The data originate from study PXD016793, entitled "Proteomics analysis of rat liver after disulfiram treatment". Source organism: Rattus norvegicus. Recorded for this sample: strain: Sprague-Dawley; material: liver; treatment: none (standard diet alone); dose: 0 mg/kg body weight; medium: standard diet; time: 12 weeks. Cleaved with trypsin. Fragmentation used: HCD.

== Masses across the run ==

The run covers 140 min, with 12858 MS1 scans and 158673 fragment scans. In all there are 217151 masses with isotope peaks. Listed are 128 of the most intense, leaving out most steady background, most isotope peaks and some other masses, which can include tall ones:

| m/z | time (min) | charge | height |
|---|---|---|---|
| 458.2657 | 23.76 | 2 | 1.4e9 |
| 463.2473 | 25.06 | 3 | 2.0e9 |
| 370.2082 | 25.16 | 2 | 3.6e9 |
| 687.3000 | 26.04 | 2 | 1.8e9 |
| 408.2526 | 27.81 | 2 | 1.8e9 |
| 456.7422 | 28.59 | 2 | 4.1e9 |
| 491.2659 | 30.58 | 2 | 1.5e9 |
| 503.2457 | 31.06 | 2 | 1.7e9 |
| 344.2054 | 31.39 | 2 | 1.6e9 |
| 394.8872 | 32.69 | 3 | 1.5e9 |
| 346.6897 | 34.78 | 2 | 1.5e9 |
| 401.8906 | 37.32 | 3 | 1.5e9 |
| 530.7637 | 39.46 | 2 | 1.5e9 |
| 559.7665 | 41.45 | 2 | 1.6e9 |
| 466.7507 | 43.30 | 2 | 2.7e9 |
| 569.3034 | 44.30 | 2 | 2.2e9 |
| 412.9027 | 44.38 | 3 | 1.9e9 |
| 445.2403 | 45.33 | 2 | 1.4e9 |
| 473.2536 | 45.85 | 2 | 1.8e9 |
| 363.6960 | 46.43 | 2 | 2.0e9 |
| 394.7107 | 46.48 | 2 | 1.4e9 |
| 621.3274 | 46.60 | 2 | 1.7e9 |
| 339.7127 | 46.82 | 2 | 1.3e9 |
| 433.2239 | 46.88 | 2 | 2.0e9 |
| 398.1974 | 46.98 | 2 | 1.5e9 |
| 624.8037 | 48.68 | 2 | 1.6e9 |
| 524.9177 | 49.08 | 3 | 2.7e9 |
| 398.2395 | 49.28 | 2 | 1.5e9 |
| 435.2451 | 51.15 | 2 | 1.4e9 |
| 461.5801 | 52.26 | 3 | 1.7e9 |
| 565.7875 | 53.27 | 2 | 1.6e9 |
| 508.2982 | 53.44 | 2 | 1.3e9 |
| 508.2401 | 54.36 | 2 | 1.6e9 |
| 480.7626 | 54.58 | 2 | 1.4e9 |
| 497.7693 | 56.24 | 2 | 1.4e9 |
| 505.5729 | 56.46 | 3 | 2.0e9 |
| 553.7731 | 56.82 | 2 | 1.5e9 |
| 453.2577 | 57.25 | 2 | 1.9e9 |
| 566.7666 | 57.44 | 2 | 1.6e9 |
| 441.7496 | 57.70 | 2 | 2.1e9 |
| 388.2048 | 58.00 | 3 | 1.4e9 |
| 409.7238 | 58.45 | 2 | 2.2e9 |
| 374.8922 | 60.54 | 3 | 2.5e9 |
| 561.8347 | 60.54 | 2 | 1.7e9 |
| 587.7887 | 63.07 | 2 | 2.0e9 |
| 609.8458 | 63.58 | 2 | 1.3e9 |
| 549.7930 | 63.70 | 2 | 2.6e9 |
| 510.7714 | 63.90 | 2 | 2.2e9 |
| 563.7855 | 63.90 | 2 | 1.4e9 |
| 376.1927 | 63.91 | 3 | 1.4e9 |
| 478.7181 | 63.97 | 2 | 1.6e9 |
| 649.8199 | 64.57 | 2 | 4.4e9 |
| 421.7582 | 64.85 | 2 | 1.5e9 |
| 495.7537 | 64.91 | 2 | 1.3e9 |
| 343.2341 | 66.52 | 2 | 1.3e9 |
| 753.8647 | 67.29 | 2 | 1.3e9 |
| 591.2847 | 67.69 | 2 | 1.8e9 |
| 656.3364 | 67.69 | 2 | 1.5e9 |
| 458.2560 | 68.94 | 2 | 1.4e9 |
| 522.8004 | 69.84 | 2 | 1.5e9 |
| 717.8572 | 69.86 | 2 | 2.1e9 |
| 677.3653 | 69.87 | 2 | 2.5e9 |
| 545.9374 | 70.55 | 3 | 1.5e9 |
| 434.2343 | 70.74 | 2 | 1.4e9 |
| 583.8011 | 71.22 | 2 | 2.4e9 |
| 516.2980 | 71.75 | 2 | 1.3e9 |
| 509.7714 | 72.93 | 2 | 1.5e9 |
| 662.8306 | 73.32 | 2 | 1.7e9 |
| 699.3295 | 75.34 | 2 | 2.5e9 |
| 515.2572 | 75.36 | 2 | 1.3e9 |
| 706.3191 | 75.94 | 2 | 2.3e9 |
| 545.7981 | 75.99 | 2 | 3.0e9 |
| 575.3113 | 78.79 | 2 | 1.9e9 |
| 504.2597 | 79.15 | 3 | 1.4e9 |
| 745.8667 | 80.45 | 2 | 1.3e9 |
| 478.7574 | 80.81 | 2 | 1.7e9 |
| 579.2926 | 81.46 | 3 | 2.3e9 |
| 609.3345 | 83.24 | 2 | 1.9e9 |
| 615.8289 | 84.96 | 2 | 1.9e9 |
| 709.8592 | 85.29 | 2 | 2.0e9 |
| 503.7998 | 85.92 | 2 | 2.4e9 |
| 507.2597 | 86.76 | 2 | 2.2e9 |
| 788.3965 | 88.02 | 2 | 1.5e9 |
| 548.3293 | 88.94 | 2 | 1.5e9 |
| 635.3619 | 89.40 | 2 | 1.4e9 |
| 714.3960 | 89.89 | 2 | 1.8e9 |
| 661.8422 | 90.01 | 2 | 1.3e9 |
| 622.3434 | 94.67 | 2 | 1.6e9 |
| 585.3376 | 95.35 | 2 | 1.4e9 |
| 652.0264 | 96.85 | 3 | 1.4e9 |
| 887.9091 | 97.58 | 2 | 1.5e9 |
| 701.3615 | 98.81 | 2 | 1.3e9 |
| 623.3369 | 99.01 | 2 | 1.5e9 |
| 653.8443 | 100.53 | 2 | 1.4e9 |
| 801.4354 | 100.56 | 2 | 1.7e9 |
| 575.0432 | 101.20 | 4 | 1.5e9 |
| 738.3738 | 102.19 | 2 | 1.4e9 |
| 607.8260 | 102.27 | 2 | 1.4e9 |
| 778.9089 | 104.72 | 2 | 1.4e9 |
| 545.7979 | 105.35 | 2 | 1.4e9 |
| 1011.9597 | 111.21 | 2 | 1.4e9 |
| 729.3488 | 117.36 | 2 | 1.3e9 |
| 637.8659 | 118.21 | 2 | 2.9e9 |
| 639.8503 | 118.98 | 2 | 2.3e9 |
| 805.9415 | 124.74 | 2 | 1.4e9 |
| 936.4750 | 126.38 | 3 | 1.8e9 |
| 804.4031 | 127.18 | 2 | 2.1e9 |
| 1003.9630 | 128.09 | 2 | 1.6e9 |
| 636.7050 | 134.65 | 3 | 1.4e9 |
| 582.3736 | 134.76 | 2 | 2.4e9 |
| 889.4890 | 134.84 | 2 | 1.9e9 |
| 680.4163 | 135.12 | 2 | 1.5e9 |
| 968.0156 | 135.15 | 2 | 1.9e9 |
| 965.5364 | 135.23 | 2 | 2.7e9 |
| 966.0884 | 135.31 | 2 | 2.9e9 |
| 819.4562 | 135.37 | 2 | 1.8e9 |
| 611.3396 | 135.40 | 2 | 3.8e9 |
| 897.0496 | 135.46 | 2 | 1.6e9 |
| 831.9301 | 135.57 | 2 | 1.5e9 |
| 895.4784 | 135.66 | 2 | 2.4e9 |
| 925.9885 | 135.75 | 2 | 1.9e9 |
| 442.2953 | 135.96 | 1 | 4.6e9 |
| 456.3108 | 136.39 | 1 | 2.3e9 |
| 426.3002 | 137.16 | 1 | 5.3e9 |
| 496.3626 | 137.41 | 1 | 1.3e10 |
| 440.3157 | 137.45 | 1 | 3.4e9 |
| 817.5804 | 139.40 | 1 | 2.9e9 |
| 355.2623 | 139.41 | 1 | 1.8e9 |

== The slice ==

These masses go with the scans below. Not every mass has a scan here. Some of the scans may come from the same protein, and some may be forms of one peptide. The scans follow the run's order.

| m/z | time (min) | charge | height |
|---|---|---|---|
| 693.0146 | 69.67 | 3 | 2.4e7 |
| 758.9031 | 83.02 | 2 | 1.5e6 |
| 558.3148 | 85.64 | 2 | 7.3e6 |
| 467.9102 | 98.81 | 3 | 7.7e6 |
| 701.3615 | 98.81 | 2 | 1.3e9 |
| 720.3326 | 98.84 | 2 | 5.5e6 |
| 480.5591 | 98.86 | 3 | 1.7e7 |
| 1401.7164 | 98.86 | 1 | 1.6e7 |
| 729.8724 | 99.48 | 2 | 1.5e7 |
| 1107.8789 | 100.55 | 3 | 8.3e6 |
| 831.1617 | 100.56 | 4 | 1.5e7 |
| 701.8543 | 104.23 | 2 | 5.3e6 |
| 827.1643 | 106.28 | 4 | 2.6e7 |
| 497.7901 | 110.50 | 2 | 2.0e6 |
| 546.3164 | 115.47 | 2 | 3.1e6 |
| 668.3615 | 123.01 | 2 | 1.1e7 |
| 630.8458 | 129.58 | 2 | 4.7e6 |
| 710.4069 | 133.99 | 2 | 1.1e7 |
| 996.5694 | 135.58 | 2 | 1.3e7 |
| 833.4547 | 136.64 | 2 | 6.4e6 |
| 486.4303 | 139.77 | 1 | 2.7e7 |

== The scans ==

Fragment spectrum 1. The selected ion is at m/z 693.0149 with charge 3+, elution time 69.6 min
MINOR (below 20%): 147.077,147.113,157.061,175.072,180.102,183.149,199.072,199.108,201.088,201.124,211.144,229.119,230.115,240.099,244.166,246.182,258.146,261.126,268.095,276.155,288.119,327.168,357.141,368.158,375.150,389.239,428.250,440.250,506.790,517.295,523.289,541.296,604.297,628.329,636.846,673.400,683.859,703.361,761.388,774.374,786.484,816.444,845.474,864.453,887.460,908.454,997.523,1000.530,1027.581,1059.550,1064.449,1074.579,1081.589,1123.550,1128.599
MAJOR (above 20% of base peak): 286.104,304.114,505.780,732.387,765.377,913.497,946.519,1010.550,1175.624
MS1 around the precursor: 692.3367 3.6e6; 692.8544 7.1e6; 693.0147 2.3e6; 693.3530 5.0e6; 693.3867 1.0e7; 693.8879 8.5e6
Candidates, best first:
* SGDATLM[Oxidation]LPTQTISQGAIEK (prob. 90%)
Source protein: Carbamoyl-phosphate synthase [ammonia], mitochondrial (Cps1, P07756)
Annotated peaks: 147.113 y_1 | 276.155 y_2 | 389.239 y_3 | 517.295 y_5 | 732.387 y_7 | 845.474 y_8 | 946.519 y_9 | 1074.579 y_10 | 1175.624 y_11 | 636.846 y_12 2+ | 258.146 y_2-H2O | 628.329 y_6-NH3 | 288.119 internal-DAT | 327.168 internal-PTQ | 440.250 internal-LPTQ | 541.296 internal-PTQTI

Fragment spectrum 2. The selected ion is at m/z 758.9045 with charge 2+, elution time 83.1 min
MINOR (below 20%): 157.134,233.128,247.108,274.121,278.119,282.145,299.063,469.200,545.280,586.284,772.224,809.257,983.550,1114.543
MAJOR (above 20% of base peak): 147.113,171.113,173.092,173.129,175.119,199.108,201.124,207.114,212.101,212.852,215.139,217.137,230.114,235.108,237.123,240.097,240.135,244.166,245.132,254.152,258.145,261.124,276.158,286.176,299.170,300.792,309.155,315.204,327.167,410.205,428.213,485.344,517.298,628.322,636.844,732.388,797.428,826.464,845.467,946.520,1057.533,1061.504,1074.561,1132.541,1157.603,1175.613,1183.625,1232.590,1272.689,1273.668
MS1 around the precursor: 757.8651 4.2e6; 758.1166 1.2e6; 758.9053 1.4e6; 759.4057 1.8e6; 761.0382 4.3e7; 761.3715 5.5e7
Compared with scan 1, this peptide measures about 560.23 Da lighter. Shared peaks include scan 1's y_1, y_2, y_5, y_7, y_8, y_9 and y_12 2+.
Candidates, best first:
* MLPTQTISQGAIEK (prob. 99%)
Source protein: Carbamoyl-phosphate synthase [ammonia], mitochondrial (Cps1, P07756)
Annotated peaks: 147.113 y_1 | 276.158 y_2 | 517.298 y_5 | 732.388 y_7 | 845.467 y_8 | 946.520 y_9 | 1272.689 y_12 | 636.844 y_12 2+ | 245.132 b_2 | 1057.533 b_10 | 258.145 y_2-H2O | 217.137 a_2 | 309.155 internal-PTQ-H2O | 327.167 internal-PTQ | 428.213 internal-PTQT

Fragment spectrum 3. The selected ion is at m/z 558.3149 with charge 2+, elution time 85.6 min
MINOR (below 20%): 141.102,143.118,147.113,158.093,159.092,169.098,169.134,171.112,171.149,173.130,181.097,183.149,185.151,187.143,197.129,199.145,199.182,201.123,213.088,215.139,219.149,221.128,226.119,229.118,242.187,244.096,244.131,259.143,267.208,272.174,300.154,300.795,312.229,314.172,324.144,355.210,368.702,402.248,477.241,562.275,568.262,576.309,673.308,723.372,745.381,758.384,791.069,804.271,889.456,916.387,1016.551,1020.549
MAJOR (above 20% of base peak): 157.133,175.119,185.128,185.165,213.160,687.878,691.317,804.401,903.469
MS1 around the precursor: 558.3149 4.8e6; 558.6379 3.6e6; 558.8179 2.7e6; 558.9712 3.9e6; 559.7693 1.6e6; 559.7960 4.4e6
Candidates, best first:
* VLVIEC[Carbamidomethyl]NLR (prob. 99%)
Source protein: Carbamoyl-phosphate synthase [ammonia], mitochondrial (Cps1, P07756)
Annotated peaks: 175.119 y_1 | 402.248 y_3 | 562.275 y_4 | 691.317 y_5 | 804.401 y_6 | 903.469 y_7 | 1016.551 y_8 | 213.160 b_2 | 312.229 b_3 | 158.093 y_1-NH3 | 673.308 y_5-H2O | 185.165 a_2

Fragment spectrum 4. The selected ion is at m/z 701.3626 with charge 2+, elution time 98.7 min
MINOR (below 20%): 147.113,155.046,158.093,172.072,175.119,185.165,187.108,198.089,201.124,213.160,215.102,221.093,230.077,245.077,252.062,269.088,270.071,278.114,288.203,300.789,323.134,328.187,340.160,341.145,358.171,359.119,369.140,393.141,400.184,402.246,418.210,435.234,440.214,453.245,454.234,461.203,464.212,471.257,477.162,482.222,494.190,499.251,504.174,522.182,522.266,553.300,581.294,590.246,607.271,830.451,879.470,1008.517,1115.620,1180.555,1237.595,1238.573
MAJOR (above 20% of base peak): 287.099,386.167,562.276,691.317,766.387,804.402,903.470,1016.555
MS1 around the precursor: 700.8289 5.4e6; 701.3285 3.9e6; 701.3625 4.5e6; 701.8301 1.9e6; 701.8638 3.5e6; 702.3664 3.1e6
Compared with scan 3, the neutral mass is about 286.10 Da heavier. The peaks in common include that scan's y_1, y_3, y_4, y_5, y_6, y_7 and y_8. Moved by the same mass: scan 3's b_2 to 499.251 (b_5 here).
Candidates, best first:
* GNDVLVIEC[Carbamidomethyl]NLR (prob. 98%)
Source protein: Carbamoyl-phosphate synthase [ammonia], mitochondrial (Cps1, P07756)
Annotated peaks: 175.119 y_1 | 288.203 y_2 | 402.246 y_3 | 562.276 y_4 | 691.317 y_5 | 804.402 y_6 | 903.470 y_7 | 1016.555 y_8 | 1115.620 y_9 | 172.072 b_2 | 287.099 b_3 | 386.167 b_4 | 499.251 b_5 | 158.093 y_1-NH3 | 155.046 b_2-NH3 | 269.088 b_3-H2O | 270.071 b_3-NH3 | 369.140 b_4-NH3 | 482.222 b_5-NH3 | 581.294 b_6-NH3 | 358.171 a_4 | 471.257 a_5 | 185.165 internal-VL-CO | 187.108 internal-DV-CO | 213.160 internal-VL | 215.102 internal-DV | 230.077 internal-ND | 328.187 internal-DVL

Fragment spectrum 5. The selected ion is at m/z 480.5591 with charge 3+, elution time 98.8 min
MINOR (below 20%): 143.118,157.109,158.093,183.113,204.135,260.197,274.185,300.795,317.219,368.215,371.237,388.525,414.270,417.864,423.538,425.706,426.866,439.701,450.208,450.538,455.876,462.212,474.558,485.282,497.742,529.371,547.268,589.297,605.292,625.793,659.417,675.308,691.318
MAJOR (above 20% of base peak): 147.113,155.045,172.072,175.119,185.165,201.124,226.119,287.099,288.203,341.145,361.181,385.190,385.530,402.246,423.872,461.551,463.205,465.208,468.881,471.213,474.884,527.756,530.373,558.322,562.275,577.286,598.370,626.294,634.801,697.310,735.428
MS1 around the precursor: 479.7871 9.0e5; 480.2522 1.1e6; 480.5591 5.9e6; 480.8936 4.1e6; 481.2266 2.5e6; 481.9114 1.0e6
Compared with scan 4, the neutral mass is about 37.94 Da heavier. The peaks in common include that scan's b_2, b_3, y_1, y_2, y_3 and y_4.
Candidates, best first:
* GNDVLVIEC[Carbamidomethyl]NLR with a calcium ion in place of two protons (+37.947 Da); the site is not settled (prob. 90%)
Source protein: Carbamoyl-phosphate synthase [ammonia], mitochondrial (Cps1, P07756)
Annotated peaks: 175.119 y_1 | 288.203 y_2 | 402.246 y_3 | 562.275 y_4 | 471.213 y_7 2+ | 527.756 y_8 2+ | 577.286 y_9 2+ | 634.801 y_10 2+ | 423.538 y_10 3+ | 461.551 y_11 3+ | 172.072 b_2 | 287.099 b_3 | 157.109 y_1-H2O | 158.093 y_1-NH3 | 462.212 y_7-H2O 2+ | 625.793 y_10-H2O 2+ | 626.294 y_10-NH3 2+ | 155.045 b_2-NH3 | 474.558 precursor-H2O 3+ | 474.884 precursor-NH3 3+ | 423.872 y_10 3+ iso1

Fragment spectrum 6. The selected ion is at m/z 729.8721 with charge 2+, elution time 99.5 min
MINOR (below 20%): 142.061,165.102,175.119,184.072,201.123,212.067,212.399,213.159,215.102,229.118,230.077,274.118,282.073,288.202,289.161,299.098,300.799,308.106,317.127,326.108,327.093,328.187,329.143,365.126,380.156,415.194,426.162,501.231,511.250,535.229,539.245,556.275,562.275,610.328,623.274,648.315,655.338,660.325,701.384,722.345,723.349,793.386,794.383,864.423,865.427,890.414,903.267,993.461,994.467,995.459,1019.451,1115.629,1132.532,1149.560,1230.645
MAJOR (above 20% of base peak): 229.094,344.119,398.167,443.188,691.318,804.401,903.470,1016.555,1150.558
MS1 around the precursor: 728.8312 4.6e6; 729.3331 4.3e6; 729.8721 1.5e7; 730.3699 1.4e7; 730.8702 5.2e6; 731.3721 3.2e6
Candidates, best first:
* [Carbamidomethyl]-GNDVLVIEC[Carbamidomethyl]NLR (prob. 45%)
* something else (prob. 55%)
Source protein: Carbamoyl-phosphate synthase [ammonia], mitochondrial (Cps1, P07756), if the peptide is right
Annotated peaks: 175.119 y_1 | 288.202 y_2 | 562.275 y_4 | 691.318 y_5 | 804.401 y_6 | 903.470 y_7 | 1016.555 y_8 | 1115.629 y_9 | 1230.645 y_10 | 229.094 b_2 | 344.119 b_3 | 443.188 b_4 | 556.275 b_5 | 655.338 b_6 | 212.067 b_2-NH3 | 326.108 b_3-H2O | 327.093 b_3-NH3 | 426.162 b_4-NH3 | 539.245 b_5-NH3 | 415.194 a_4 | 213.159 internal-VL | 215.102 internal-DV | 230.077 internal-ND | 328.187 internal-DVL | 329.143 internal-NDV

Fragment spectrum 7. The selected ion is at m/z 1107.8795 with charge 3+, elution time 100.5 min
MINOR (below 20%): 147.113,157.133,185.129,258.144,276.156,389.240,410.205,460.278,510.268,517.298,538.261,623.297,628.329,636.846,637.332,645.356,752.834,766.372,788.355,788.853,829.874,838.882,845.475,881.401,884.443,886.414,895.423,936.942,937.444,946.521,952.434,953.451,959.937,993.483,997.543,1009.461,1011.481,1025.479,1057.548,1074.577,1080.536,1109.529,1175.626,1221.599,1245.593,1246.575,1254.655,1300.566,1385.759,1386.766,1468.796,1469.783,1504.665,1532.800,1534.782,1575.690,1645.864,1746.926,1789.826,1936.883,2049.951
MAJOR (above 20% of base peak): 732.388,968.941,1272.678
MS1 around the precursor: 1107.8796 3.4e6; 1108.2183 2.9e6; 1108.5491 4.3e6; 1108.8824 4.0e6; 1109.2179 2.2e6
Compared with scan 1, the neutral mass is about 1244.59 Da heavier. Recurring here: scan 1's y_3, y_5, y_7, y_8, y_9, y_10, y_11 and y_12 2+.
Candidates, best first:
* AISEHVEDAGVHSGDATLM[Oxidation]LPTQTISQGAIEK (prob. 99%)
Source protein: Carbamoyl-phosphate synthase [ammonia], mitochondrial (Cps1, P07756)
Annotated peaks: 147.113 y_1 | 276.156 y_2 | 389.240 y_3 | 460.278 y_4 | 517.298 y_5 | 645.356 y_6 | 732.388 y_7 | 845.475 y_8 | 946.521 y_9 | 1074.577 y_10 | 1175.626 y_11 | 1272.678 y_12 | 636.846 y_12 2+ | 1385.759 y_13 | 1532.800 y_14 | 1645.864 y_15 | 1746.926 y_16 | 185.129 b_2 | 538.261 b_5 | 637.332 b_6 | 766.372 b_7 | 881.401 b_8 | 952.434 b_9 | 1009.461 b_10 | 1245.593 b_12 | 623.297 b_12 2+ | 1504.665 b_15 | 752.834 b_15 2+ | 1575.690 b_16 | 788.355 b_16 2+ | 838.882 b_17 2+ | 1789.826 b_18 | 895.423 b_18 2+ | 1936.883 b_19 | 968.941 b_19 2+ | 2049.951 b_20 | 1025.479 b_20 2+ | 258.144 y_2-H2O | 628.329 y_6-NH3 | 1057.548 y_10-NH3 | 1254.655 y_12-H2O | 1468.796 y_14-CH4SO | 829.874 b_17-H2O 2+ | 886.414 b_18-H2O 2+ | 959.937 b_19-H2O 2+ | 157.133 a_2 | 510.268 a_5 | 788.853 b_16 2+ iso1 | 1386.766 y_13 iso1

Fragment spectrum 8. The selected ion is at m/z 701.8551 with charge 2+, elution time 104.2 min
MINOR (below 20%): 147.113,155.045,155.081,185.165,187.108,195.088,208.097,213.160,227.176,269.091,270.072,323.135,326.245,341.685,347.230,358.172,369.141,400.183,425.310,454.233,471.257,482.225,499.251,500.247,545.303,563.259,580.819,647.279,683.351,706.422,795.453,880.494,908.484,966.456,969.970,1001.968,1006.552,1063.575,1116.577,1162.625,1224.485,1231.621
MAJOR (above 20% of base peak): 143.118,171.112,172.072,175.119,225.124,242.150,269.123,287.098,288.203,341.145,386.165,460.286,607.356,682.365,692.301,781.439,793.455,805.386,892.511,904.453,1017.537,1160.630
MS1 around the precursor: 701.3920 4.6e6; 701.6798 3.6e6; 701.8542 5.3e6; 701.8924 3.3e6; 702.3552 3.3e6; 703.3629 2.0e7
Relative to scan 4, the neutral mass is about 0.98 Da heavier. The peaks in common include scan 4's b_2, b_3, b_4, b_5, y_1 and y_2. Moved by the same mass: that scan's y_4 to 563.259, y_5 to 692.301, y_6 to 805.386, y_7 to 904.453, y_8 to 1017.537.
Candidates, best first:
* GNDVLVIEC[Carbamidomethyl]N[Deamidated]LR (prob. 99%)
Source protein: Carbamoyl-phosphate synthase [ammonia], mitochondrial (Cps1, P07756)
Annotated peaks: 175.119 y_1 | 288.203 y_2 | 563.259 y_4 | 692.301 y_5 | 805.386 y_6 | 904.453 y_7 | 1017.537 y_8 | 172.072 b_2 | 287.098 b_3 | 386.165 b_4 | 499.251 b_5 | 155.045 b_2-NH3 | 269.091 b_3-H2O | 270.072 b_3-NH3 | 369.141 b_4-NH3 | 482.225 b_5-NH3 | 358.172 a_4 | 471.257 a_5 | 185.165 internal-VL-CO | 213.160 internal-VL | 326.245 internal-LVI | 425.310 internal-VLVI

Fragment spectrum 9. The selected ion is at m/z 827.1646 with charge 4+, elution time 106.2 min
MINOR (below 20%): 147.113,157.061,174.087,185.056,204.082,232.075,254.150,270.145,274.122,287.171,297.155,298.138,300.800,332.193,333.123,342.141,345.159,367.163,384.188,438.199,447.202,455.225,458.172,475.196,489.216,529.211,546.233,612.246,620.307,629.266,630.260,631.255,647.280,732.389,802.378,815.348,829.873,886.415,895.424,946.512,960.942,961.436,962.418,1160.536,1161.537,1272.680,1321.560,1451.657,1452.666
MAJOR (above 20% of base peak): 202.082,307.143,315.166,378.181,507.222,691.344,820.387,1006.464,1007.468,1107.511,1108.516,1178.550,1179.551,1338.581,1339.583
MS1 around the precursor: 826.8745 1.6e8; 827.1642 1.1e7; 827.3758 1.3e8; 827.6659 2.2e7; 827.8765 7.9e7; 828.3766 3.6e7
Relative to scan 7, this peptide measures about 15.99 Da lighter. The peaks in common include scan 7's b_18 2+, y_1, y_7, y_9 and y_12. Shifted by that mass, divided by the ion's charge: scan 7's b_19 2+ to 960.942.
Candidates, best first:
* AISEHVEDAGVHSGDATLMLPTQTISQGAIEK (prob. 55%)
* something else (prob. 45%)
Source protein: Carbamoyl-phosphate synthase [ammonia], mitochondrial (Cps1, P07756), if the peptide is right
Annotated peaks: 147.113 y_1 | 732.389 y_7 | 946.512 y_9 | 1272.680 y_12 | 895.424 b_18 2+ | 960.942 b_19 2+ | 254.150 b_3-H2O | 829.873 b_17-H2O 2+ | 886.415 b_18-H2O 2+ | 961.436 b_19 2+ iso1

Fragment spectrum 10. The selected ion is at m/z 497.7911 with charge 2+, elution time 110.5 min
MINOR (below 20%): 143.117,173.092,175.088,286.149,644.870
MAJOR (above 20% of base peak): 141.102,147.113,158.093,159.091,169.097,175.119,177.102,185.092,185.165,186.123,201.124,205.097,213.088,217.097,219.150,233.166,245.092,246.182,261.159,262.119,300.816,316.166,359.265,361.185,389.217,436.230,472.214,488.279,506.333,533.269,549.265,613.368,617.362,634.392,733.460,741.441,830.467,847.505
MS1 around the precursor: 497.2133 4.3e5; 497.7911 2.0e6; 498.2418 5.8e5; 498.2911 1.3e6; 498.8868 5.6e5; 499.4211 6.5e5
Candidates, best first:
* FNVQFLVK (prob. 99%)
Source protein: Carbamoyl-phosphate synthase [ammonia], mitochondrial (Cps1, P07756)
Annotated peaks: 147.113 y_1 | 246.182 y_2 | 359.265 y_3 | 506.333 y_4 | 634.392 y_5 | 733.460 y_6 | 847.505 y_7 | 262.119 b_2 | 361.185 b_3 | 617.362 y_5-NH3 | 245.092 b_2-NH3 | 472.214 b_4-NH3 | 389.217 internal-QFL

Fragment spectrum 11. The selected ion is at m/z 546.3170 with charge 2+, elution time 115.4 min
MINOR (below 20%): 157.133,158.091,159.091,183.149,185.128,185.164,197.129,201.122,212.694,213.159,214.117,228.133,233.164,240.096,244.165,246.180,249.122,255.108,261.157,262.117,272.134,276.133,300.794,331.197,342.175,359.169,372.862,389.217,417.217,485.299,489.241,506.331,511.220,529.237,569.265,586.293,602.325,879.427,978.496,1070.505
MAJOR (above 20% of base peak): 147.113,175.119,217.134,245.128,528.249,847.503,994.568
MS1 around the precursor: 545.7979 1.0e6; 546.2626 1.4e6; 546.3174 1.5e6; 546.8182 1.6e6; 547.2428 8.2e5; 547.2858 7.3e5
Compared with scan 10, the neutral mass is about 97.05 Da heavier. Shared peaks include that scan's y_1, y_2, y_4 and y_7. Moved by the same mass: scan 10's b_2 to 359.169 (b_3 here).
Candidates, best first:
* PFNVQFLVK (prob. 99%)
Source protein: Carbamoyl-phosphate synthase [ammonia], mitochondrial (Cps1, P07756)
Annotated peaks: 147.113 y_1 | 246.180 y_2 | 506.331 y_4 | 847.503 y_7 | 994.568 y_8 | 245.128 b_2 | 359.169 b_3 | 586.293 b_5 | 569.265 b_5-NH3 | 217.134 a_2 | 185.164 internal-LV-CO | 213.159 internal-LV | 214.117 internal-NV | 228.133 internal-VQ | 233.164 internal-FL-CO | 261.157 internal-FL | 262.117 internal-FN | 276.133 internal-QF | 342.175 internal-NVQ | 389.217 internal-QFL | 489.241 internal-FNVQ

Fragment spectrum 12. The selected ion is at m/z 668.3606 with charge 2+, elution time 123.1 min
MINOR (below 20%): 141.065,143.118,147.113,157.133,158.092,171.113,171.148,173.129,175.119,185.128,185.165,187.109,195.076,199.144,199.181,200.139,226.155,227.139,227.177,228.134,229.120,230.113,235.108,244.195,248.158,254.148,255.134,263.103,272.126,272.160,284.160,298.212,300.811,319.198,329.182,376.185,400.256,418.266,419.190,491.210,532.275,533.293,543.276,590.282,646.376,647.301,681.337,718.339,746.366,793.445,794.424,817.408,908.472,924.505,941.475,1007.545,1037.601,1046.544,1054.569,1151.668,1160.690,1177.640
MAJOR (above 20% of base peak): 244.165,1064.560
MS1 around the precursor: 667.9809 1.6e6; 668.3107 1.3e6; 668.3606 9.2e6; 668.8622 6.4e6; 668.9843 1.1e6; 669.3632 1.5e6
Candidates, best first:
* [Carbamidomethyl]-TLGVDFIDVATK (prob. 70%)
* something else (prob. 30%)
Source protein: Carbamoyl-phosphate synthase [ammonia], mitochondrial (Cps1, P07756), if the peptide is right
Annotated peaks: 147.113 y_1 | 248.158 y_2 | 319.198 y_3 | 418.266 y_4 | 533.293 y_5 | 646.376 y_6 | 793.445 y_7 | 908.472 y_8 | 1007.545 y_9 | 1064.560 y_10 | 1177.640 y_11 | 272.160 b_2 | 329.182 b_3 | 543.276 b_5 | 400.256 y_4-H2O | 1046.544 y_10-H2O | 254.148 b_2-H2O | 244.165 a_2 | 143.118 internal-LG-CO | 171.113 internal-LG | 229.120 internal-ID | 235.108 internal-DF-CO | 263.103 internal-DF | 272.126 internal-GVD | 376.185 internal-DFI | 419.190 internal-GVDF | 491.210 internal-DFID

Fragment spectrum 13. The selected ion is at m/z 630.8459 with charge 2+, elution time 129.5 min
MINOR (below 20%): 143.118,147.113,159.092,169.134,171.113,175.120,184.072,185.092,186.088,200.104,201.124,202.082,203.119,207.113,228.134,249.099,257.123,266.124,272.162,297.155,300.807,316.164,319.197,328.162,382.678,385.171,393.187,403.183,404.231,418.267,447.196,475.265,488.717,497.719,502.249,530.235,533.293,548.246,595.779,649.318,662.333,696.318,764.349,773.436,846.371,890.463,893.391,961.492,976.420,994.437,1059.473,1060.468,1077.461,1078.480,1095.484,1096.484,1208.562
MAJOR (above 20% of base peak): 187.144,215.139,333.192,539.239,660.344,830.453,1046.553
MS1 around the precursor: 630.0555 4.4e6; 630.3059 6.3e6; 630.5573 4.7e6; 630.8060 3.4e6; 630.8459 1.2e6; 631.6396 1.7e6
Candidates, best first:
* TLGVD[Dehydrated]FIDVATK (prob. 80%)
* something else (prob. 20%)
Source protein: Carbamoyl-phosphate synthase [ammonia], mitochondrial (Cps1, P07756), if the peptide is right
Annotated peaks: 147.113 y_1 | 319.197 y_3 | 418.267 y_4 | 533.293 y_5 | 890.463 y_8 | 1046.553 y_10 | 215.139 b_2 | 272.162 b_3 | 187.144 a_2

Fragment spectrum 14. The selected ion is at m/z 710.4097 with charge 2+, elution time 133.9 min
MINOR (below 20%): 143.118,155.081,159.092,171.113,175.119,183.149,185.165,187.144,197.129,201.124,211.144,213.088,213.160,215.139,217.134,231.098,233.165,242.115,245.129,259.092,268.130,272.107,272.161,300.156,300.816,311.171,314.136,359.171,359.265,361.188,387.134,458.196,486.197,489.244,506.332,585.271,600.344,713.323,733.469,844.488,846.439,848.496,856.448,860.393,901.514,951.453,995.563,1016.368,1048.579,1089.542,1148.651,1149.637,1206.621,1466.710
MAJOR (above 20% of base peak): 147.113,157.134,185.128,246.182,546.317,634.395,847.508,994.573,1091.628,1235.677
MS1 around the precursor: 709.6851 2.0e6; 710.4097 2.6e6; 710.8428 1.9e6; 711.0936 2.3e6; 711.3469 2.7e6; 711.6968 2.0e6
Against scan 11, this peptide measures about 328.19 Da heavier. The peaks in common include that scan's y_1, y_2, y_4, y_7 and y_8.
Candidates, best first:
* AISGPFNVQFLVK (prob. 90%)
Source protein: Carbamoyl-phosphate synthase [ammonia], mitochondrial (Cps1, P07756)
Annotated peaks: 147.113 y_1 | 246.182 y_2 | 359.265 y_3 | 506.332 y_4 | 634.395 y_5 | 733.469 y_6 | 847.508 y_7 | 994.573 y_8 | 1091.628 y_9 | 546.317 y_9 2+ | 1148.651 y_10 | 1235.677 y_11 | 185.128 b_2 | 272.161 b_3 | 311.171 b_4-H2O | 157.134 a_2 | 155.081 internal-GP | 185.165 internal-LV-CO | 201.124 internal-IS | 213.160 internal-LV | 217.134 internal-PF-CO | 242.115 internal-SGP | 245.129 internal-PF | 359.171 internal-PFN | 361.188 internal-FNV | 489.244 internal-FNVQ

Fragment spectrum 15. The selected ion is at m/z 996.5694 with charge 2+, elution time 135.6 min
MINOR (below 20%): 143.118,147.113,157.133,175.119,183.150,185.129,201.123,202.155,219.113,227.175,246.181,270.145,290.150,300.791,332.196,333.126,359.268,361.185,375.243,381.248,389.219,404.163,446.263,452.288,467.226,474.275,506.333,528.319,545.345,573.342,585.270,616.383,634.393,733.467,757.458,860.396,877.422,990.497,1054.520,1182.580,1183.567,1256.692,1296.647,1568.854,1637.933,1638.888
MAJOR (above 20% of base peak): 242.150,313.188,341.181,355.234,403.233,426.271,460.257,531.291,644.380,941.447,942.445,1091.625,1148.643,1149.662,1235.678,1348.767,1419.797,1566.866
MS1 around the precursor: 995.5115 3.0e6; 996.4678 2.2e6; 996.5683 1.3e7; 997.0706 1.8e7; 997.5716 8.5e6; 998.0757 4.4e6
Against scan 14, the neutral mass is about 572.32 Da heavier. Recurring here: that scan's y_2, y_3, y_4, y_5, y_6, y_9, y_10 and y_11. Moved by the same mass: scan 14's b_2 to 757.458 (b_7 here), y_7 to 1419.797 (y_13 here), y_8 to 1566.866 (y_14 here).
Candidates, best first:
* IAK[Acetyl]AFAISGPFNVQFLVK (prob. 90%)
Source protein: Carbamoyl-phosphate synthase [ammonia], mitochondrial (Cps1, P07756)
Annotated peaks: 147.113 y_1 | 246.181 y_2 | 359.268 y_3 | 506.333 y_4 | 634.393 y_5 | 733.467 y_6 | 1091.625 y_9 | 1148.643 y_10 | 1235.678 y_11 | 1348.767 y_12 | 1419.797 y_13 | 1566.866 y_14 | 185.129 b_2 | 355.234 b_3 | 426.271 b_4 | 573.342 b_5 | 644.380 b_6 | 757.458 b_7 | 157.133 a_2 | 545.345 a_5 | 616.383 a_6 | 201.123 internal-IS | 219.113 internal-AF | 242.150 internal-AK[Acetyl] | 290.150 internal-AFA | 313.188 internal-AK[Acetyl]A | 332.196 internal-FAI | 361.185 internal-FNV | 389.219 internal-K[Acetyl]AF | 403.233 internal-AFAI | 460.257 internal-AK[Acetyl]AF | 143.118 immonium K(ac)

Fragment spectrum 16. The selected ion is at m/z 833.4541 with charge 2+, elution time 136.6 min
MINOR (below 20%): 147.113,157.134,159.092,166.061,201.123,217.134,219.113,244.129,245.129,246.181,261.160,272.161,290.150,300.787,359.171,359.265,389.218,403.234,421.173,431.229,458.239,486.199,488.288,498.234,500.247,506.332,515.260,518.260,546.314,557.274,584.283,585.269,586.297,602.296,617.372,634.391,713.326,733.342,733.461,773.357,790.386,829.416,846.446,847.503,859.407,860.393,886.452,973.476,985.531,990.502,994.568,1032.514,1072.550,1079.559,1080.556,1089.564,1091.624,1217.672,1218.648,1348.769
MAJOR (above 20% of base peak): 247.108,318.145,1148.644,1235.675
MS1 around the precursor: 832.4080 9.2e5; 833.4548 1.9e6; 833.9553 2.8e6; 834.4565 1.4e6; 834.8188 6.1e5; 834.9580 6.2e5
Against scan 14, the neutral mass is about 246.09 Da heavier. Recurring here: scan 14's y_5, y_6, y_7, y_8, y_9, y_9 2+, y_10 and y_11. Shifted by that mass: that scan's b_2 to 431.229 (b_4 here), b_3 to 518.260 (b_5 here).
Candidates, best first:
* [Formyl]-AFAISGPFNVQFLVK (prob. 90%)
Source protein: Carbamoyl-phosphate synthase [ammonia], mitochondrial (Cps1, P07756)
Annotated peaks: 147.113 y_1 | 246.181 y_2 | 359.265 y_3 | 506.332 y_4 | 634.391 y_5 | 733.461 y_6 | 847.503 y_7 | 994.568 y_8 | 1091.624 y_9 | 546.314 y_9 2+ | 1148.644 y_10 | 1235.675 y_11 | 1348.769 y_12 | 247.108 b_2 | 318.145 b_3 | 431.229 b_4 | 518.260 b_5 | 1032.514 b_10 | 1217.672 y_11-H2O | 1218.648 y_11-NH3 | 500.247 b_5-H2O | 557.274 b_6-H2O | 219.113 a_2 | 290.150 a_3 | 403.234 a_4 | 201.123 internal-IS | 217.134 internal-PF-CO | 245.129 internal-PF | 261.160 internal-FL | 272.161 internal-AIS | 359.171 internal-PFN | 389.218 internal-QFL | 458.239 internal-PFNV | 488.288 internal-VQFL | 586.297 internal-PFNVQ

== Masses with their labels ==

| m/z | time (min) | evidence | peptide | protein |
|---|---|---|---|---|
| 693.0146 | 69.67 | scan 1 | SGDATLM[Oxidation]LPTQTISQGAIEK | Cps1 |
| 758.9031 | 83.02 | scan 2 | MLPTQTISQGAIEK | Cps1 |
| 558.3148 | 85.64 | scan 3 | VLVIEC[Carbamidomethyl]NLR | Cps1 |
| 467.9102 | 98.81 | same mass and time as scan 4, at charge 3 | GNDVLVIEC[Carbamidomethyl]NLR | Cps1 |
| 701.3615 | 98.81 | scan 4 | GNDVLVIEC[Carbamidomethyl]NLR | Cps1 |
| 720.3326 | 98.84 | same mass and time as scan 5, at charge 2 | GNDVLVIEC[Carbamidomethyl]NLR with a calcium ion in place of two protons (+37.947 Da) (unlocalised) | Cps1 |
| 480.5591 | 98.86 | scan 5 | GNDVLVIEC[Carbamidomethyl]NLR and a calcium ion in place of two protons (+37.947 Da), position not fixed by the fragments | Cps1 |
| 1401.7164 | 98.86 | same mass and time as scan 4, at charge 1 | GNDVLVIEC[Carbamidomethyl]NLR | Cps1 |
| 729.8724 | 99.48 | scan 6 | [Carbamidomethyl]-GNDVLVIEC[Carbamidomethyl]NLR (only a guess) | Cps1, if the peptide is right |
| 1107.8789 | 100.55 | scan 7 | AISEHVEDAGVHSGDATLM[Oxidation]LPTQTISQGAIEK | Cps1 |
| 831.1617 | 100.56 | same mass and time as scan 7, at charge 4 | AISEHVEDAGVHSGDATLM[Oxidation]LPTQTISQGAIEK | Cps1 |
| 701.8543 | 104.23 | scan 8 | GNDVLVIEC[Carbamidomethyl]N[Deamidated]LR | Cps1 |
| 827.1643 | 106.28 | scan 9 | AISEHVEDAGVHSGDATLMLPTQTISQGAIEK (uncertain) | Cps1, if the peptide is right |
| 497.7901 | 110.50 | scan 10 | FNVQFLVK | Cps1 |
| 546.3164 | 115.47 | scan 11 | PFNVQFLVK | Cps1 |
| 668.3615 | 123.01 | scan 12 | [Carbamidomethyl]-TLGVDFIDVATK (uncertain) | Cps1, if the peptide is right |
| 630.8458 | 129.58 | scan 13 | TLGVD[Dehydrated]FIDVATK (uncertain) | Cps1, if the peptide is right |
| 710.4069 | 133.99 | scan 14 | AISGPFNVQFLVK | Cps1 |
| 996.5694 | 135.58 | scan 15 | IAK[Acetyl]AFAISGPFNVQFLVK | Cps1 |
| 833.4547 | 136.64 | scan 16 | [Formyl]-AFAISGPFNVQFLVK | Cps1 |
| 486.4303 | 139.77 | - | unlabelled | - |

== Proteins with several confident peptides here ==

- Scans 1, 2, 3, 4, 5, 7, 8, 10, 11, 14, 15 and 16: 10 peptides of Carbamoyl-phosphate synthase [ammonia], mitochondrial (Cps1, P07756). These scans cover residues 1191-1222 and 1230-1259 of its 1500 residues. Scans 6, 9, 12 and 13 may belong here too.